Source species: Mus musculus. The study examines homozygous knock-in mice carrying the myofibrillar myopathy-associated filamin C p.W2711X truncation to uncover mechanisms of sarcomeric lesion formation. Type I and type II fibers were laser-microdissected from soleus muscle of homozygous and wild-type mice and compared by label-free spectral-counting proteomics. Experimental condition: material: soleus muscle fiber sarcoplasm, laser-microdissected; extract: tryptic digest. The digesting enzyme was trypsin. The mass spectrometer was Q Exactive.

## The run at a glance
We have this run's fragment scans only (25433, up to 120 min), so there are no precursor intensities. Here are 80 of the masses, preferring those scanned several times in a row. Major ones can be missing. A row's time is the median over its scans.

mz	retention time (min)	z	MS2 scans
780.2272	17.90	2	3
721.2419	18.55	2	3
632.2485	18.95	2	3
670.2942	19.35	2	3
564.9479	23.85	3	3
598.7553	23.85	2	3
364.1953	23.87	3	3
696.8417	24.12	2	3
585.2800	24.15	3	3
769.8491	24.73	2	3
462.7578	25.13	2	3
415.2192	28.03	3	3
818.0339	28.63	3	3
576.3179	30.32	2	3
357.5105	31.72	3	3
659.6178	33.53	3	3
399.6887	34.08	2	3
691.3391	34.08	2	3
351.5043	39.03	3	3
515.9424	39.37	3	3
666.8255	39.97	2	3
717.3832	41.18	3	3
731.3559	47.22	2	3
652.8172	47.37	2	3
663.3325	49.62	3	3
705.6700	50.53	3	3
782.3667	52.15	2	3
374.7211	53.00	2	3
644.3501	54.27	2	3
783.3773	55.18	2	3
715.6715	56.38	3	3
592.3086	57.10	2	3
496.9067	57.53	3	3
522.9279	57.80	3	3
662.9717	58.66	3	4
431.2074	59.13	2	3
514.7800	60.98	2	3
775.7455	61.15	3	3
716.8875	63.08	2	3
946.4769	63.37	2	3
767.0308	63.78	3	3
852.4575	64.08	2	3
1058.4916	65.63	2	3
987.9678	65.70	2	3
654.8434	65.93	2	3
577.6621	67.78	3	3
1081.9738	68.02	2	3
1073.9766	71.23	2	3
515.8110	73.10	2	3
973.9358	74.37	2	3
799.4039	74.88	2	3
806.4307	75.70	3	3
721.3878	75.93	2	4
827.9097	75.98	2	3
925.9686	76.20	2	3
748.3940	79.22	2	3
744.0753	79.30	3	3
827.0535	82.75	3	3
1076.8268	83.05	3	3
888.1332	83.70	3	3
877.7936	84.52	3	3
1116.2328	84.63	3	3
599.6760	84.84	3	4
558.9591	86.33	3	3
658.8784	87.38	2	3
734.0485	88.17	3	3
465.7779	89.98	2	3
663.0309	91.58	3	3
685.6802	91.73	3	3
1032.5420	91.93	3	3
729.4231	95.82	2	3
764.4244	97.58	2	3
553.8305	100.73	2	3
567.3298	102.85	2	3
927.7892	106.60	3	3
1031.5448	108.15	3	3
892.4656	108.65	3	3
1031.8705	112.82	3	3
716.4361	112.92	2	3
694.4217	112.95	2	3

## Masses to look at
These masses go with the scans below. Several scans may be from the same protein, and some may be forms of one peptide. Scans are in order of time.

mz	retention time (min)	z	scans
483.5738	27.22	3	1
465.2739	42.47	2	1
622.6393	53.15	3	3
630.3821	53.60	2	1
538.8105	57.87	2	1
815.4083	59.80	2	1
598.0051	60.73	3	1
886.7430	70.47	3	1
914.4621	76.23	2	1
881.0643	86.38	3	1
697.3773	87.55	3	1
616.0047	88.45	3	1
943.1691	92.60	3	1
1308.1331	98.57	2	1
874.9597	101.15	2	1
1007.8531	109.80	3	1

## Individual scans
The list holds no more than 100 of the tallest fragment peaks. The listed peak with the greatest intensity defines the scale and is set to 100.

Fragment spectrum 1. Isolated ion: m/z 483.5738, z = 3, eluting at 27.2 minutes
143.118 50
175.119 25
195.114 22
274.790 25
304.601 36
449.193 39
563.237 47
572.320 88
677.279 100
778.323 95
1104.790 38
Possible sequences:
- KAWVSVTNNC[+57.0215]NR (0.99)
From: Titin (Ttn, A2ASS6)
Assigned peaks: 175.119 [y1], 449.193 [y3], 563.237 [y4], 677.279 [y5], 778.323 [y6], 572.320 [b5]

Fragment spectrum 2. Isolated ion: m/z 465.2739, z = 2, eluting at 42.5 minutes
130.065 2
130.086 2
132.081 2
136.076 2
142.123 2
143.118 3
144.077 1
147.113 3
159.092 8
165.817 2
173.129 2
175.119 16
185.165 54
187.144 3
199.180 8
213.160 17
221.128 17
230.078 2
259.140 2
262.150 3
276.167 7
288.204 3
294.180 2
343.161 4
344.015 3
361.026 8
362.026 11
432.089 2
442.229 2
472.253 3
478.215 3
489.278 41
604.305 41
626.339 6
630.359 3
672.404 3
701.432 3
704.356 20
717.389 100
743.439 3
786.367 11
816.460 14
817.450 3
Possible sequences:
- LVIDNVTR (0.99)
From: Titin (Ttn, A2ASS6)
Assigned peaks: 175.119 [y1], 276.167 [y2], 489.278 [y4], 604.305 [y5], 717.389 [y6], 816.460 [y7], 213.160 [b2], 259.140 [y2-NH3], 472.253 [y4-NH3], 185.165 [a2], 230.078 [internal-DN], 343.161 [internal-IDN], 442.229 [internal-VIDN]

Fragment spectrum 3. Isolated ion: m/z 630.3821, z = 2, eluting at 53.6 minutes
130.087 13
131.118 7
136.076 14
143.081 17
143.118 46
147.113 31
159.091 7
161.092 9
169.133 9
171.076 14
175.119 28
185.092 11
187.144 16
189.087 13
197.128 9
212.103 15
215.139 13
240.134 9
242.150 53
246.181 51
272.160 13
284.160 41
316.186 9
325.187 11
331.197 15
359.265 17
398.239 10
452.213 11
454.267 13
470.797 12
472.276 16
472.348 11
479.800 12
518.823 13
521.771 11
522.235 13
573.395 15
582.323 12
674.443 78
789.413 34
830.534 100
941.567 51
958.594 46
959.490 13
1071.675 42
Possible sequences:
- STLQK[+27.9949]TTLIVK (0.90)
From: Titin (Ttn, A2ASS6)
Assigned peaks: 147.113 [y1], 246.181 [y2], 359.265 [y3], 472.348 [y4], 573.395 [y5], 674.443 [y6], 830.534 [y7], 958.594 [y8], 479.800 [y8^2+], 1071.675 [y9], 189.087 [b2], 130.087 [y1-NH3], 941.567 [y8-NH3], 470.797 [y8-H2O^2+], 171.076 [b2-H2O], 284.160 [b3-H2O], 161.092 [a2], 187.144 [internal-TL-CO], 197.128 [internal-TL-H2O], 215.139 [internal-TL], 242.150 [internal-LQ], 316.186 [internal-TTL], 398.239 [internal-LQK[+27.9949]], 472.276 [internal-K[+27.9949]TTL]

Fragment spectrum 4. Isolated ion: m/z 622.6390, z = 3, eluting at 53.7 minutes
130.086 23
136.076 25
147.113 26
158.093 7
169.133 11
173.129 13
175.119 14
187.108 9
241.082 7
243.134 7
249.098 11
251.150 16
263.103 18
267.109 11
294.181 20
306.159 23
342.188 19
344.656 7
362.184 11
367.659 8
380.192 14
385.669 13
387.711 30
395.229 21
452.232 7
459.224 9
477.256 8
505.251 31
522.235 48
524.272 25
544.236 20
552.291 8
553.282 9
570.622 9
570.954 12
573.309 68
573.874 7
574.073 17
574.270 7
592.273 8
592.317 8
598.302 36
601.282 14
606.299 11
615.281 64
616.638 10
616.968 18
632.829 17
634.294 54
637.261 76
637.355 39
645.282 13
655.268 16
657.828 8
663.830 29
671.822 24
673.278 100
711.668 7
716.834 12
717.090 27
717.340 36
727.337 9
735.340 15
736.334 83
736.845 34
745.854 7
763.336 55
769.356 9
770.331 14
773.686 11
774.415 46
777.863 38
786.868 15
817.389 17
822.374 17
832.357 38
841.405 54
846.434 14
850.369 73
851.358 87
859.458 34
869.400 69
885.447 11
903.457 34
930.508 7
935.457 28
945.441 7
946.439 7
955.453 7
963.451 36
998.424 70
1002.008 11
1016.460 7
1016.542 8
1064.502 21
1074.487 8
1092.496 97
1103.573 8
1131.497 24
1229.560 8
Possible sequences: not identified

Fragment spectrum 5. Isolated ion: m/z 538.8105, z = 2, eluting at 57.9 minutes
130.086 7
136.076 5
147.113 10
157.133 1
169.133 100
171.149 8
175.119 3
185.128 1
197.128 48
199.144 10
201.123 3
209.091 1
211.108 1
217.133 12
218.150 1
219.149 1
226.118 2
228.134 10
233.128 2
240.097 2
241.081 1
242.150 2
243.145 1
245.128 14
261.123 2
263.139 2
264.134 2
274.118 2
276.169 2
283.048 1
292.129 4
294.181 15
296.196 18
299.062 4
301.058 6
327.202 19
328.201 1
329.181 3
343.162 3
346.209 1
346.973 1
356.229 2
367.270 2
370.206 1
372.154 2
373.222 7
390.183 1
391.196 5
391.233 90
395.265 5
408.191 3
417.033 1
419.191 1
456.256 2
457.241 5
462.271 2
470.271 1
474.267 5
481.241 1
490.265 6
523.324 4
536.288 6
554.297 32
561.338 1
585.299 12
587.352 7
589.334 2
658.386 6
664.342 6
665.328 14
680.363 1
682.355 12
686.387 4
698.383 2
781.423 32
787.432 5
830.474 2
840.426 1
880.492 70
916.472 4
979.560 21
Possible sequences:
- PVVVQYPFK (0.99)
From: Titin (Ttn, A2ASS6)
Assigned peaks: 147.113 [y1], 294.181 [y2], 391.233 [y3], 554.297 [y4], 682.355 [y5], 781.423 [y6], 880.492 [y7], 979.560 [y8], 197.128 [b2], 296.196 [b3], 395.265 [b4], 523.324 [b5], 686.387 [b6], 130.086 [y1-NH3], 276.169 [y2-H2O], 373.222 [y3-H2O], 536.288 [y4-H2O], 665.328 [y5-NH3], 169.133 [a2], 367.270 [a4], 171.149 [internal-VV-CO], 199.144 [internal-VV], 217.133 [internal-PF-CO], 228.134 [internal-VQ], 233.128 [internal-YP-CO], 245.128 [internal-PF], 261.123 [internal-YP], 264.134 [internal-QY-CO], 292.129 [internal-QY], 327.202 [internal-VVQ], 391.196 [internal-VQY], 408.191 [internal-YPF], 490.265 [internal-VVQY], 136.076 [imm(Y)]

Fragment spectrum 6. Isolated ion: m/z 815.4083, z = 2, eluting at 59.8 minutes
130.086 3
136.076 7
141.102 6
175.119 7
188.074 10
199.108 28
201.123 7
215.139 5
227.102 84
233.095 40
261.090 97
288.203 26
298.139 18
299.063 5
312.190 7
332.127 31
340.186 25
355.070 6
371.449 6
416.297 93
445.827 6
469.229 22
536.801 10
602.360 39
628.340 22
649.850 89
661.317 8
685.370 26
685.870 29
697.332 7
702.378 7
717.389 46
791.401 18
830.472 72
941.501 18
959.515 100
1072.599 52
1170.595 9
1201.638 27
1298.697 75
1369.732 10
Possible sequences:
- MEAPEIELDADLRK (0.99)
From: Titin (Ttn, A2ASS6)
Assigned peaks: 416.297 [y3], 602.360 [y5], 717.389 [y6], 830.472 [y7], 959.515 [y8], 1072.599 [y9], 536.801 [y9^2+], 1201.638 [y10], 1298.697 [y11], 649.850 [y11^2+], 1369.732 [y12], 685.370 [y12^2+], 261.090 [b2], 332.127 [b3], 130.086 [y1-NH3], 941.501 [y8-H2O], 233.095 [a2], 199.108 [internal-PE-CO], 227.102 [internal-PE], 298.139 [internal-EAP], 340.186 [internal-PEI], 469.229 [internal-PEIE], 685.870 [y12^2+ isotope]

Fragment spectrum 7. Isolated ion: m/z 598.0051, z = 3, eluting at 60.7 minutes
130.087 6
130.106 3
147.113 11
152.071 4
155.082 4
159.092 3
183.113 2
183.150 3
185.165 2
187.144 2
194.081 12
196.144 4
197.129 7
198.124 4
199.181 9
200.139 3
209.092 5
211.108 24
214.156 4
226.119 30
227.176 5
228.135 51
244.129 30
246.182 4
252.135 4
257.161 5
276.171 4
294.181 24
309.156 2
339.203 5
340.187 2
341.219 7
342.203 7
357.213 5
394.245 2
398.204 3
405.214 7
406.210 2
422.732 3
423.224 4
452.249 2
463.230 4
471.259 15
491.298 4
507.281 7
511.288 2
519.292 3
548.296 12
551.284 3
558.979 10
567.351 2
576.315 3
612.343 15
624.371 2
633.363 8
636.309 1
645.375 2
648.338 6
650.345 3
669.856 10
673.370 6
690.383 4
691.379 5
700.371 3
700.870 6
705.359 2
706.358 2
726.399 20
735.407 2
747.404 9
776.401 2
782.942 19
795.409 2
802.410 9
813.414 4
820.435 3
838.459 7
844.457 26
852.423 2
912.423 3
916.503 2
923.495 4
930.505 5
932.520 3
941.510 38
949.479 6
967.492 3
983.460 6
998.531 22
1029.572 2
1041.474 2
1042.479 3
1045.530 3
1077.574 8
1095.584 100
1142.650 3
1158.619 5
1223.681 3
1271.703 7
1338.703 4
Possible sequences:
- VQILDKPGPPGGPIEFK (0.99)
From: Titin (Ttn, A2ASS6)
Assigned peaks: 147.113 [y1], 294.181 [y2], 423.224 [y3], 633.363 [y5], 690.383 [y6], 747.404 [y7], 844.457 [y8], 422.732 [y8^2+], 941.510 [y9], 471.259 [y9^2+], 998.531 [y10], 1095.584 [y11], 548.296 [y11^2+], 1223.681 [y12], 612.343 [y12^2+], 1338.703 [y13], 669.856 [y13^2+], 726.399 [y14^2+], 782.942 [y15^2+], 228.135 [b2], 341.219 [b3], 130.087 [y1-NH3], 276.171 [y2-H2O], 405.214 [y3-H2O], 923.495 [y9-H2O], 1077.574 [y11-H2O], 838.459 [y16-NH3^2+], 211.108 [b2-NH3], 200.139 [a2], 155.082 [internal-PG], 199.181 [internal-IL-CO], 227.176 [internal-IL], 244.129 [internal-DK], 252.135 [internal-PGP], 309.156 [internal-GPPG], 340.187 [internal-PIE], 342.203 [internal-ILD], 357.213 [internal-LDK], 398.204 [internal-DKPG], 406.210 [internal-PGPPG], 463.230 [internal-PGPPGG], 519.292 [internal-PPGGPI], 551.284 [internal-PGGPIE]

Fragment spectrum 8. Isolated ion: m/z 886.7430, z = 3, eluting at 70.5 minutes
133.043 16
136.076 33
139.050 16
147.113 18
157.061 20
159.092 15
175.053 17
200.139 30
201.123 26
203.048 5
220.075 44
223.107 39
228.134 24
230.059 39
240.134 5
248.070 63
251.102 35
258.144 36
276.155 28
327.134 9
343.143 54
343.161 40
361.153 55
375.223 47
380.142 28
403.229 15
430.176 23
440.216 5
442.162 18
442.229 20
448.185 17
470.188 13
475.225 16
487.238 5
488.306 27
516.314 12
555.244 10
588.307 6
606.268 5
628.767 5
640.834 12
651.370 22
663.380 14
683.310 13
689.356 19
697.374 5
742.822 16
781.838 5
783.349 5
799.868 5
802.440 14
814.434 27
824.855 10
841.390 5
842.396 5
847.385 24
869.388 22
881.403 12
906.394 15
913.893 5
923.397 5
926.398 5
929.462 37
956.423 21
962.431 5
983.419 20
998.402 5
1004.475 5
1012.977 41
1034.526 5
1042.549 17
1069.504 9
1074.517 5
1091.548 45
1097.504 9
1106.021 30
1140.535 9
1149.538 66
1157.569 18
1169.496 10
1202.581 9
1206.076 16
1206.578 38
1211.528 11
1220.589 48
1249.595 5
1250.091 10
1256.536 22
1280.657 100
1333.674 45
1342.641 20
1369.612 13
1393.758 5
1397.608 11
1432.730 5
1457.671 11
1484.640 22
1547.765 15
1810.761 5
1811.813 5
Possible sequences:
- C[+57.0215]SLSWGRPQEDGGADIDYYIVEK (0.99)
From: Titin (Ttn, A2ASS6)
Assigned peaks: 147.113 [y1], 276.155 [y2], 375.223 [y3], 488.306 [y4], 651.370 [y5], 814.434 [y6], 929.462 [y7], 1042.549 [y8], 1157.569 [y9], 1342.641 [y12], 1457.671 [y13], 1811.813 [y16], 1012.977 [y18^2+], 1106.021 [y19^2+], 1149.538 [y20^2+], 1206.076 [y21^2+], 1249.595 [y22^2+], 248.070 [b2], 361.153 [b3], 448.185 [b4], 847.385 [b7], 258.144 [y2-H2O], 1140.535 [y9-NH3], 1004.475 [y18-NH3^2+], 1097.504 [y19-NH3^2+], 230.059 [b2-H2O], 343.143 [b3-H2O], 430.176 [b4-H2O], 913.893 [b17-H2O^2+], 133.043 [a1], 220.075 [a2], 201.123 [internal-SL], 327.134 [internal-YY], 440.216 [internal-YYI], 442.162 [internal-DYY], 470.188 [internal-PQED], 487.238 [internal-SWGR], 555.244 [internal-IDYY], 136.076 [imm(Y)], 159.092 [imm(W)], 1206.578 [y21^2+ isotope], 1250.091 [y22^2+ isotope]

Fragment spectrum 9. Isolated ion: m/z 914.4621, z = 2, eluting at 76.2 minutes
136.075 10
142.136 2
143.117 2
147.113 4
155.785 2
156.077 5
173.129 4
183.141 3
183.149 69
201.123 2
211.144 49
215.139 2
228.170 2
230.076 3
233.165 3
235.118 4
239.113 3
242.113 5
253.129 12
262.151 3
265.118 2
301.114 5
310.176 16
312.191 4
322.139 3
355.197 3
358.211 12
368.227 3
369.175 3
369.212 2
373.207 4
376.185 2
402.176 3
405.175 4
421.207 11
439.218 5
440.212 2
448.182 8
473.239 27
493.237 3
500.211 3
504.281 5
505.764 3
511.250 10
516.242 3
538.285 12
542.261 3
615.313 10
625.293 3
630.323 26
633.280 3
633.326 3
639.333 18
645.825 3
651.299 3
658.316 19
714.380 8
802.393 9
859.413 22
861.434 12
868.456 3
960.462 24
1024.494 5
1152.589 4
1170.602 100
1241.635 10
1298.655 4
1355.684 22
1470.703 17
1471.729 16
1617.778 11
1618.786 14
Possible sequences:
- PLFDGGAPITGYTVEYK (0.99)
From: Titin (Ttn, A2ASS6)
Assigned peaks: 147.113 [y1], 310.176 [y2], 439.218 [y3], 538.285 [y4], 639.333 [y5], 802.393 [y6], 859.413 [y7], 960.462 [y8], 1170.602 [y10], 1241.635 [y11], 1298.655 [y12], 1355.684 [y13], 1470.703 [y14], 1617.778 [y15], 211.144 [b2], 358.211 [b3], 473.239 [b4], 658.316 [b7], 868.456 [b9], 421.207 [y3-H2O], 1152.589 [y10-H2O], 183.149 [a2], 630.323 [a7], 173.129 [internal-TV-CO], 201.123 [internal-TV], 215.139 [internal-IT], 230.076 [internal-DGG], 265.118 [internal-YT], 301.114 [internal-DGGA], 312.191 [internal-PIT], 322.139 [internal-TGY], 369.212 [internal-PITG], 376.185 [internal-LFD], 633.326 [internal-PITGYT], 136.075 [imm(Y)], 1618.786 [y15 isotope]

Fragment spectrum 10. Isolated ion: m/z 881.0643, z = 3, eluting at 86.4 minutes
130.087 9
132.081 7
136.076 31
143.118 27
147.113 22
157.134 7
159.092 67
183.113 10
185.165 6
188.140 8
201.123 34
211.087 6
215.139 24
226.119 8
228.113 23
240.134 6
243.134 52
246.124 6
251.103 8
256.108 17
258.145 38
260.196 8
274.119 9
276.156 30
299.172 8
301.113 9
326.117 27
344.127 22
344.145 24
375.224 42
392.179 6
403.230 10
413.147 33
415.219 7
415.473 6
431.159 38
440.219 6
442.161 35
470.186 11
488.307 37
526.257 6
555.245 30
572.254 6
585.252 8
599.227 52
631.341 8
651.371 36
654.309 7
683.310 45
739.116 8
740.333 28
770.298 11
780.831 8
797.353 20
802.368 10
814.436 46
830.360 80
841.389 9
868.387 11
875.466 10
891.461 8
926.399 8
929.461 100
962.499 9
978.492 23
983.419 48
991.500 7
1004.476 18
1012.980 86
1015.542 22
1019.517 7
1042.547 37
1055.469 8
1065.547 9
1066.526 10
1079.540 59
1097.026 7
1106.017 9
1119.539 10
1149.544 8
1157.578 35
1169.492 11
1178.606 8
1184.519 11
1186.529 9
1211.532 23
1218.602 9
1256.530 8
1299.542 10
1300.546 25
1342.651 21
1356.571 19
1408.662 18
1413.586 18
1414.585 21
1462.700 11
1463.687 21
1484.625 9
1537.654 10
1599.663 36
Compared with scan 8, the neutral mass is about 17.04 Da lighter. Recurring here: scan 8's y6, y7, y8, y9, y12, y18^2+, y19^2+ and y20^2+. Moved by the same mass: that scan's b3 to 344.127, b4 to 431.159, b7 to 830.360.
Possible sequences:
- C[+39.9949]SLSWGRPQEDGGADIDYYIVEK (0.70)
From: Titin (Ttn, A2ASS6), if the peptide is right
Assigned peaks: 147.113 [y1], 276.156 [y2], 375.224 [y3], 488.307 [y4], 651.371 [y5], 814.436 [y6], 929.461 [y7], 1042.547 [y8], 1157.578 [y9], 1342.651 [y12], 1012.980 [y18^2+], 1106.017 [y19^2+], 1149.544 [y20^2+], 344.127 [b3], 431.159 [b4], 830.360 [b7], 1055.469 [b9], 1184.519 [b10], 1299.542 [b11], 1356.571 [b12], 1413.586 [b13], 1484.625 [b14], 1599.663 [b15], 130.087 [y1-NH3], 258.145 [y2-H2O], 1004.476 [y18-NH3^2+], 1097.026 [y19-H2O^2+], 326.117 [b3-H2O], 413.147 [b4-H2O], 599.227 [b5-H2O], 802.368 [a7], 183.113 [internal-SL-H2O], 201.123 [internal-SL], 226.119 [internal-PQ], 246.124 [internal-SW-CO], 256.108 [internal-SW-H2O], 274.119 [internal-SW], 301.113 [internal-DGGA], 344.145 [internal-DID], 392.179 [internal-IDY], 440.219 [internal-YYI], 442.161 [internal-DYY], 470.186 [internal-PQED], 555.245 [internal-IDYY], 136.076 [imm(Y)], 159.092 [imm(W)], 1414.585 [b13 isotope]

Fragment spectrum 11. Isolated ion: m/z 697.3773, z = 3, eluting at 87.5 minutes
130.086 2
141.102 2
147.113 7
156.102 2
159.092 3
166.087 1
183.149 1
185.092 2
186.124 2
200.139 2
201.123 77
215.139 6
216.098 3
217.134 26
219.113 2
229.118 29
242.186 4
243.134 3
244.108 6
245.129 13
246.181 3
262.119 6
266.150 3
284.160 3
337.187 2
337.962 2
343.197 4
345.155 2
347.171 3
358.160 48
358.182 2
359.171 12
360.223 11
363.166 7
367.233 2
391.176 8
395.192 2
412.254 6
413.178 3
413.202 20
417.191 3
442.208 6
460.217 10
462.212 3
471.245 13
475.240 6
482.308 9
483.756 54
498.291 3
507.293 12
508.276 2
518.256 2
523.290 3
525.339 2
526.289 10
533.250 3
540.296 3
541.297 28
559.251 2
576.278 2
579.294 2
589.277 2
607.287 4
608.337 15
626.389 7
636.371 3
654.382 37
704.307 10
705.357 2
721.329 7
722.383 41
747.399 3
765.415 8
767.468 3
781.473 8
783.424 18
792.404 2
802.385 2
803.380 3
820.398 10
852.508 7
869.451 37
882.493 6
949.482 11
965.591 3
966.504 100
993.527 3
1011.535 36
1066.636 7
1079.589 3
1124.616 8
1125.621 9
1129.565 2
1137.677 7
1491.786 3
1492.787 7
Possible sequences:
- DIEIKPSVELPFNTFNVK (0.99)
From: Titin (Ttn, A2ASS6)
Assigned peaks: 147.113 [y1], 246.181 [y2], 360.223 [y3], 507.293 [y4], 608.337 [y5], 722.383 [y6], 869.451 [y7], 966.504 [y8], 483.756 [y8^2+], 1079.589 [y9], 540.296 [y9^2+], 1491.786 [y13], 229.118 [b2], 358.160 [b3], 471.245 [b4], 783.424 [b7], 882.493 [b8], 1011.535 [b9], 1124.616 [b10], 130.086 [y1-NH3], 343.197 [y3-NH3], 705.357 [y6-NH3], 949.482 [y8-NH3], 475.240 [y8-NH3^2+], 765.415 [b7-H2O], 993.527 [b9-H2O], 201.123 [a2], 185.092 [internal-PS], 215.139 [internal-IE-CO], 216.098 [internal-NT], 217.134 [internal-PF-CO], 242.186 [internal-IK], 243.134 [internal-IE], 245.129 [internal-PF], 262.119 [internal-FN], 266.150 [internal-PSV-H2O], 284.160 [internal-PSV], 345.155 [internal-FNT-H2O], 359.171 [internal-PFN], 363.166 [internal-FNT], 412.254 [internal-KPSV], 413.202 [internal-PSVE], 460.217 [internal-PFNT], 526.289 [internal-PSVEL], 607.287 [internal-PFNTF], 721.329 [internal-PFNTFN], 1125.621 [b10 isotope]

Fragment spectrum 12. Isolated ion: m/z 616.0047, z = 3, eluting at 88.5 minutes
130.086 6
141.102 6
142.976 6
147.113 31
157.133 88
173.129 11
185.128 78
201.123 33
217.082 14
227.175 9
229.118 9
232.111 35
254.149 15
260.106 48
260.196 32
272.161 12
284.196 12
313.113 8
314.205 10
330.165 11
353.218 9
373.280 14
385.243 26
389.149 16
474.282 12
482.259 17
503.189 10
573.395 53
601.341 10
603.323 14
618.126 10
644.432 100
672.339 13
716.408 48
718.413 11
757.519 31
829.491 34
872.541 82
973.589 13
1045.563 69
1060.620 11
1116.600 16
Possible sequences:
- ALVC[+57.0215]VENSTDLASILIK (0.99)
From: Titin (Ttn, A2ASS6)
Assigned peaks: 147.113 [y1], 260.196 [y2], 373.280 [y3], 573.395 [y5], 644.432 [y6], 757.519 [y7], 872.541 [y8], 973.589 [y9], 1060.620 [y10], 185.128 [b2], 284.196 [b3], 672.339 [b6], 130.086 [y1-NH3], 314.205 [y6-NH3^2+], 157.133 [a2], 173.129 [internal-SI-CO], 201.123 [internal-SI], 217.082 [internal-TD], 227.175 [internal-IL], 229.118 [internal-VE], 232.111 [internal-VC[+57.0215]-CO], 254.149 [internal-LAS-H2O], 260.106 [internal-VC[+57.0215]], 272.161 [internal-LAS], 330.165 [internal-TDL], 385.243 [internal-LASI], 389.149 [internal-C[+57.0215]VE], 503.189 [internal-C[+57.0215]VEN]

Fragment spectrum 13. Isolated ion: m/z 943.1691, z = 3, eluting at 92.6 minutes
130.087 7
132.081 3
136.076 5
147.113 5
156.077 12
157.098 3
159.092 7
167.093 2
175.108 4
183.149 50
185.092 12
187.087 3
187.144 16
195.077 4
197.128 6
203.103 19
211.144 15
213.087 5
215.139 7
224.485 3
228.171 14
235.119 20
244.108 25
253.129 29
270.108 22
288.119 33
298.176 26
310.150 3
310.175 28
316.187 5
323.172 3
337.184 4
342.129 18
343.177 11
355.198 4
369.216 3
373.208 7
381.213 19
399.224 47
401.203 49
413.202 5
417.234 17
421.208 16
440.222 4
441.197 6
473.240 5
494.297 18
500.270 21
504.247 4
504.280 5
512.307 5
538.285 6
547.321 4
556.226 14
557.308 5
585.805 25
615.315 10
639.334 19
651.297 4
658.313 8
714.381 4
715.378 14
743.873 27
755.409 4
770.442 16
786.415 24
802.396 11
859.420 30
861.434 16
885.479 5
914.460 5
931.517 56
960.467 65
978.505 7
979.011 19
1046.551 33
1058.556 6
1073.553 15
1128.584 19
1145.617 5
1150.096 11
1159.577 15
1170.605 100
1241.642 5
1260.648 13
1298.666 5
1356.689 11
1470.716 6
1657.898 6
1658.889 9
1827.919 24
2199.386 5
Compared with scan 9, the neutral mass is about 999.58 Da heavier. The peaks in common include scan 9's y5, y6, y7, y8, y10, y11, y12 and y14. Shifted by that mass: that scan's b7 to 1657.898 (b16 here).
Possible sequences:
- TTITIGWVKPLFDGGAPITGYTVEYK (0.99)
From: Titin (Ttn, A2ASS6)
Assigned peaks: 147.113 [y1], 310.175 [y2], 538.285 [y4], 639.334 [y5], 802.396 [y6], 859.420 [y7], 960.467 [y8], 1073.553 [y9], 1170.605 [y10], 585.805 [y10^2+], 1241.642 [y11], 1298.666 [y12], 1470.716 [y14], 1827.919 [y17], 914.460 [y17^2+], 978.505 [y18^2+], 203.103 [b2], 316.187 [b3], 417.234 [b4], 1657.898 [b16], 1145.617 [b22^2+], 130.087 [y1-NH3], 421.208 [y3-H2O], 185.092 [b2-H2O], 298.176 [b3-H2O], 399.224 [b4-H2O], 512.307 [b5-H2O], 755.409 [b7-H2O], 175.108 [a2], 343.177 [internal-GWV], 369.216 [internal-PITG], 473.240 [internal-PLFD], 136.076 [imm(Y)], 159.092 [imm(W)], 1658.889 [b16 isotope]

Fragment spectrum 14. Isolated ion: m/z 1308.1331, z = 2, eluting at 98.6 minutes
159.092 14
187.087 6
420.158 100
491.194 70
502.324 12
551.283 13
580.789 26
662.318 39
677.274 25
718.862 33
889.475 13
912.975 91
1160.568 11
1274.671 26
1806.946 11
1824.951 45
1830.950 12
Possible sequences:
- C[+39.9949]YLAWNPPLQDGGASISHYIIEK (0.40)
From: Titin (Ttn, A2ASS6), if the peptide is right
Assigned peaks: 502.324 [y4], 889.475 [y7], 1274.671 [y12], 1824.951 [y17], 912.975 [y17^2+], 420.158 [b3], 491.194 [b4], 677.274 [b5], 1806.946 [y17-H2O], 551.283 [internal-PPLQD], 159.092 [imm(W)]

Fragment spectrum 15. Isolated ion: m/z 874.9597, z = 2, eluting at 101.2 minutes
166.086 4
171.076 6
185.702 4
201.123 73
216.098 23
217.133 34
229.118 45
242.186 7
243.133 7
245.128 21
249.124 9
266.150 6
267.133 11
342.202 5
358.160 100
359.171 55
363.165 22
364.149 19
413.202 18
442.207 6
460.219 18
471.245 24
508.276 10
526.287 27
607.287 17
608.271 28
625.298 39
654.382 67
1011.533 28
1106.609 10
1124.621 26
Against scan 11, the neutral mass is about 341.21 Da lighter. Recurring here: that scan's b2, b3, b4, b9 and b10. Shifted by that mass: that scan's y4 to 166.086 (y1 here), y5 to 267.133 (y2 here), y8 to 625.298 (y5 here).
Possible sequences:
- DIEIKPSVELPFNTF (0.99)
From: Titin (Ttn, A2ASS6)
Assigned peaks: 166.086 [y1], 267.133 [y2], 625.298 [y5], 229.118 [b2], 358.160 [b3], 471.245 [b4], 1011.533 [b9], 1124.621 [b10], 249.124 [y2-H2O], 363.165 [y3-H2O], 364.149 [y3-NH3], 607.287 [y5-H2O], 608.271 [y5-NH3], 1106.609 [b10-H2O], 201.123 [a2], 216.098 [internal-NT], 217.133 [internal-PF-CO], 242.186 [internal-IK], 243.133 [internal-IE], 245.128 [internal-PF], 342.202 [internal-VEL], 359.171 [internal-PFN], 413.202 [internal-PSVE], 460.219 [internal-PFNT], 526.287 [internal-PSVEL]

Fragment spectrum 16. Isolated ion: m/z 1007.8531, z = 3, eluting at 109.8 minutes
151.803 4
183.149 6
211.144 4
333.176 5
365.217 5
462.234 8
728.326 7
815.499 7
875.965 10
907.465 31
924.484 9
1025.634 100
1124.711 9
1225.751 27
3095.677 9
Possible sequences:
- EDVGTYELC[+57.0215]VSNTAGSITVPITVIVLDR (0.60)
From: Titin (Ttn, A2ASS6), if the peptide is right
Assigned peaks: 815.499 [y7], 1025.634 [y9], 1124.711 [y10], 1225.751 [y11], 183.149 [internal-PI-CO], 211.144 [internal-PI]

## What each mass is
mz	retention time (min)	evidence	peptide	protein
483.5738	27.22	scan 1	KAWVSVTNNC[+57.0215]NR	Ttn
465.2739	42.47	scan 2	LVIDNVTR	Ttn
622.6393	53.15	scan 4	not assigned	-
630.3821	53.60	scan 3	STLQK[+27.9949]TTLIVK	Ttn
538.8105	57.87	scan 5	PVVVQYPFK	Ttn
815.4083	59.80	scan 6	MEAPEIELDADLRK	Ttn
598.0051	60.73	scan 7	VQILDKPGPPGGPIEFK	Ttn
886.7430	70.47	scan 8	C[+57.0215]SLSWGRPQEDGGADIDYYIVEK	Ttn
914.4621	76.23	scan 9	PLFDGGAPITGYTVEYK	Ttn
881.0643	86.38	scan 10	C[+39.9949]SLSWGRPQEDGGADIDYYIVEK (uncertain)	Ttn, if the peptide is right
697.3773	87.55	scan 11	DIEIKPSVELPFNTFNVK	Ttn
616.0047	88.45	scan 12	ALVC[+57.0215]VENSTDLASILIK	Ttn
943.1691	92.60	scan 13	TTITIGWVKPLFDGGAPITGYTVEYK	Ttn
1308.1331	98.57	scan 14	C[+39.9949]YLAWNPPLQDGGASISHYIIEK (only a guess)	Ttn, if the peptide is right
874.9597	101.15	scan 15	DIEIKPSVELPFNTF	Ttn
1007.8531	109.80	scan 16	EDVGTYELC[+57.0215]VSNTAGSITVPITVIVLDR (uncertain)	Ttn, if the peptide is right

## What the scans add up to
- Scans 1, 2, 3, 5, 6, 7, 8, 9, 11, 12, 13 and 15: 12 peptides of Titin (Ttn, A2ASS6). These scans cover residues 26284-26292, 26548-26558, 26891-26904, 26952-26959, 27179-27196, 27689-27711, 27887-27912, 28111-28122, 28706-28722 and 28749-28765 of its 35213 residues. Scans 10, 14 and 16 may belong here too.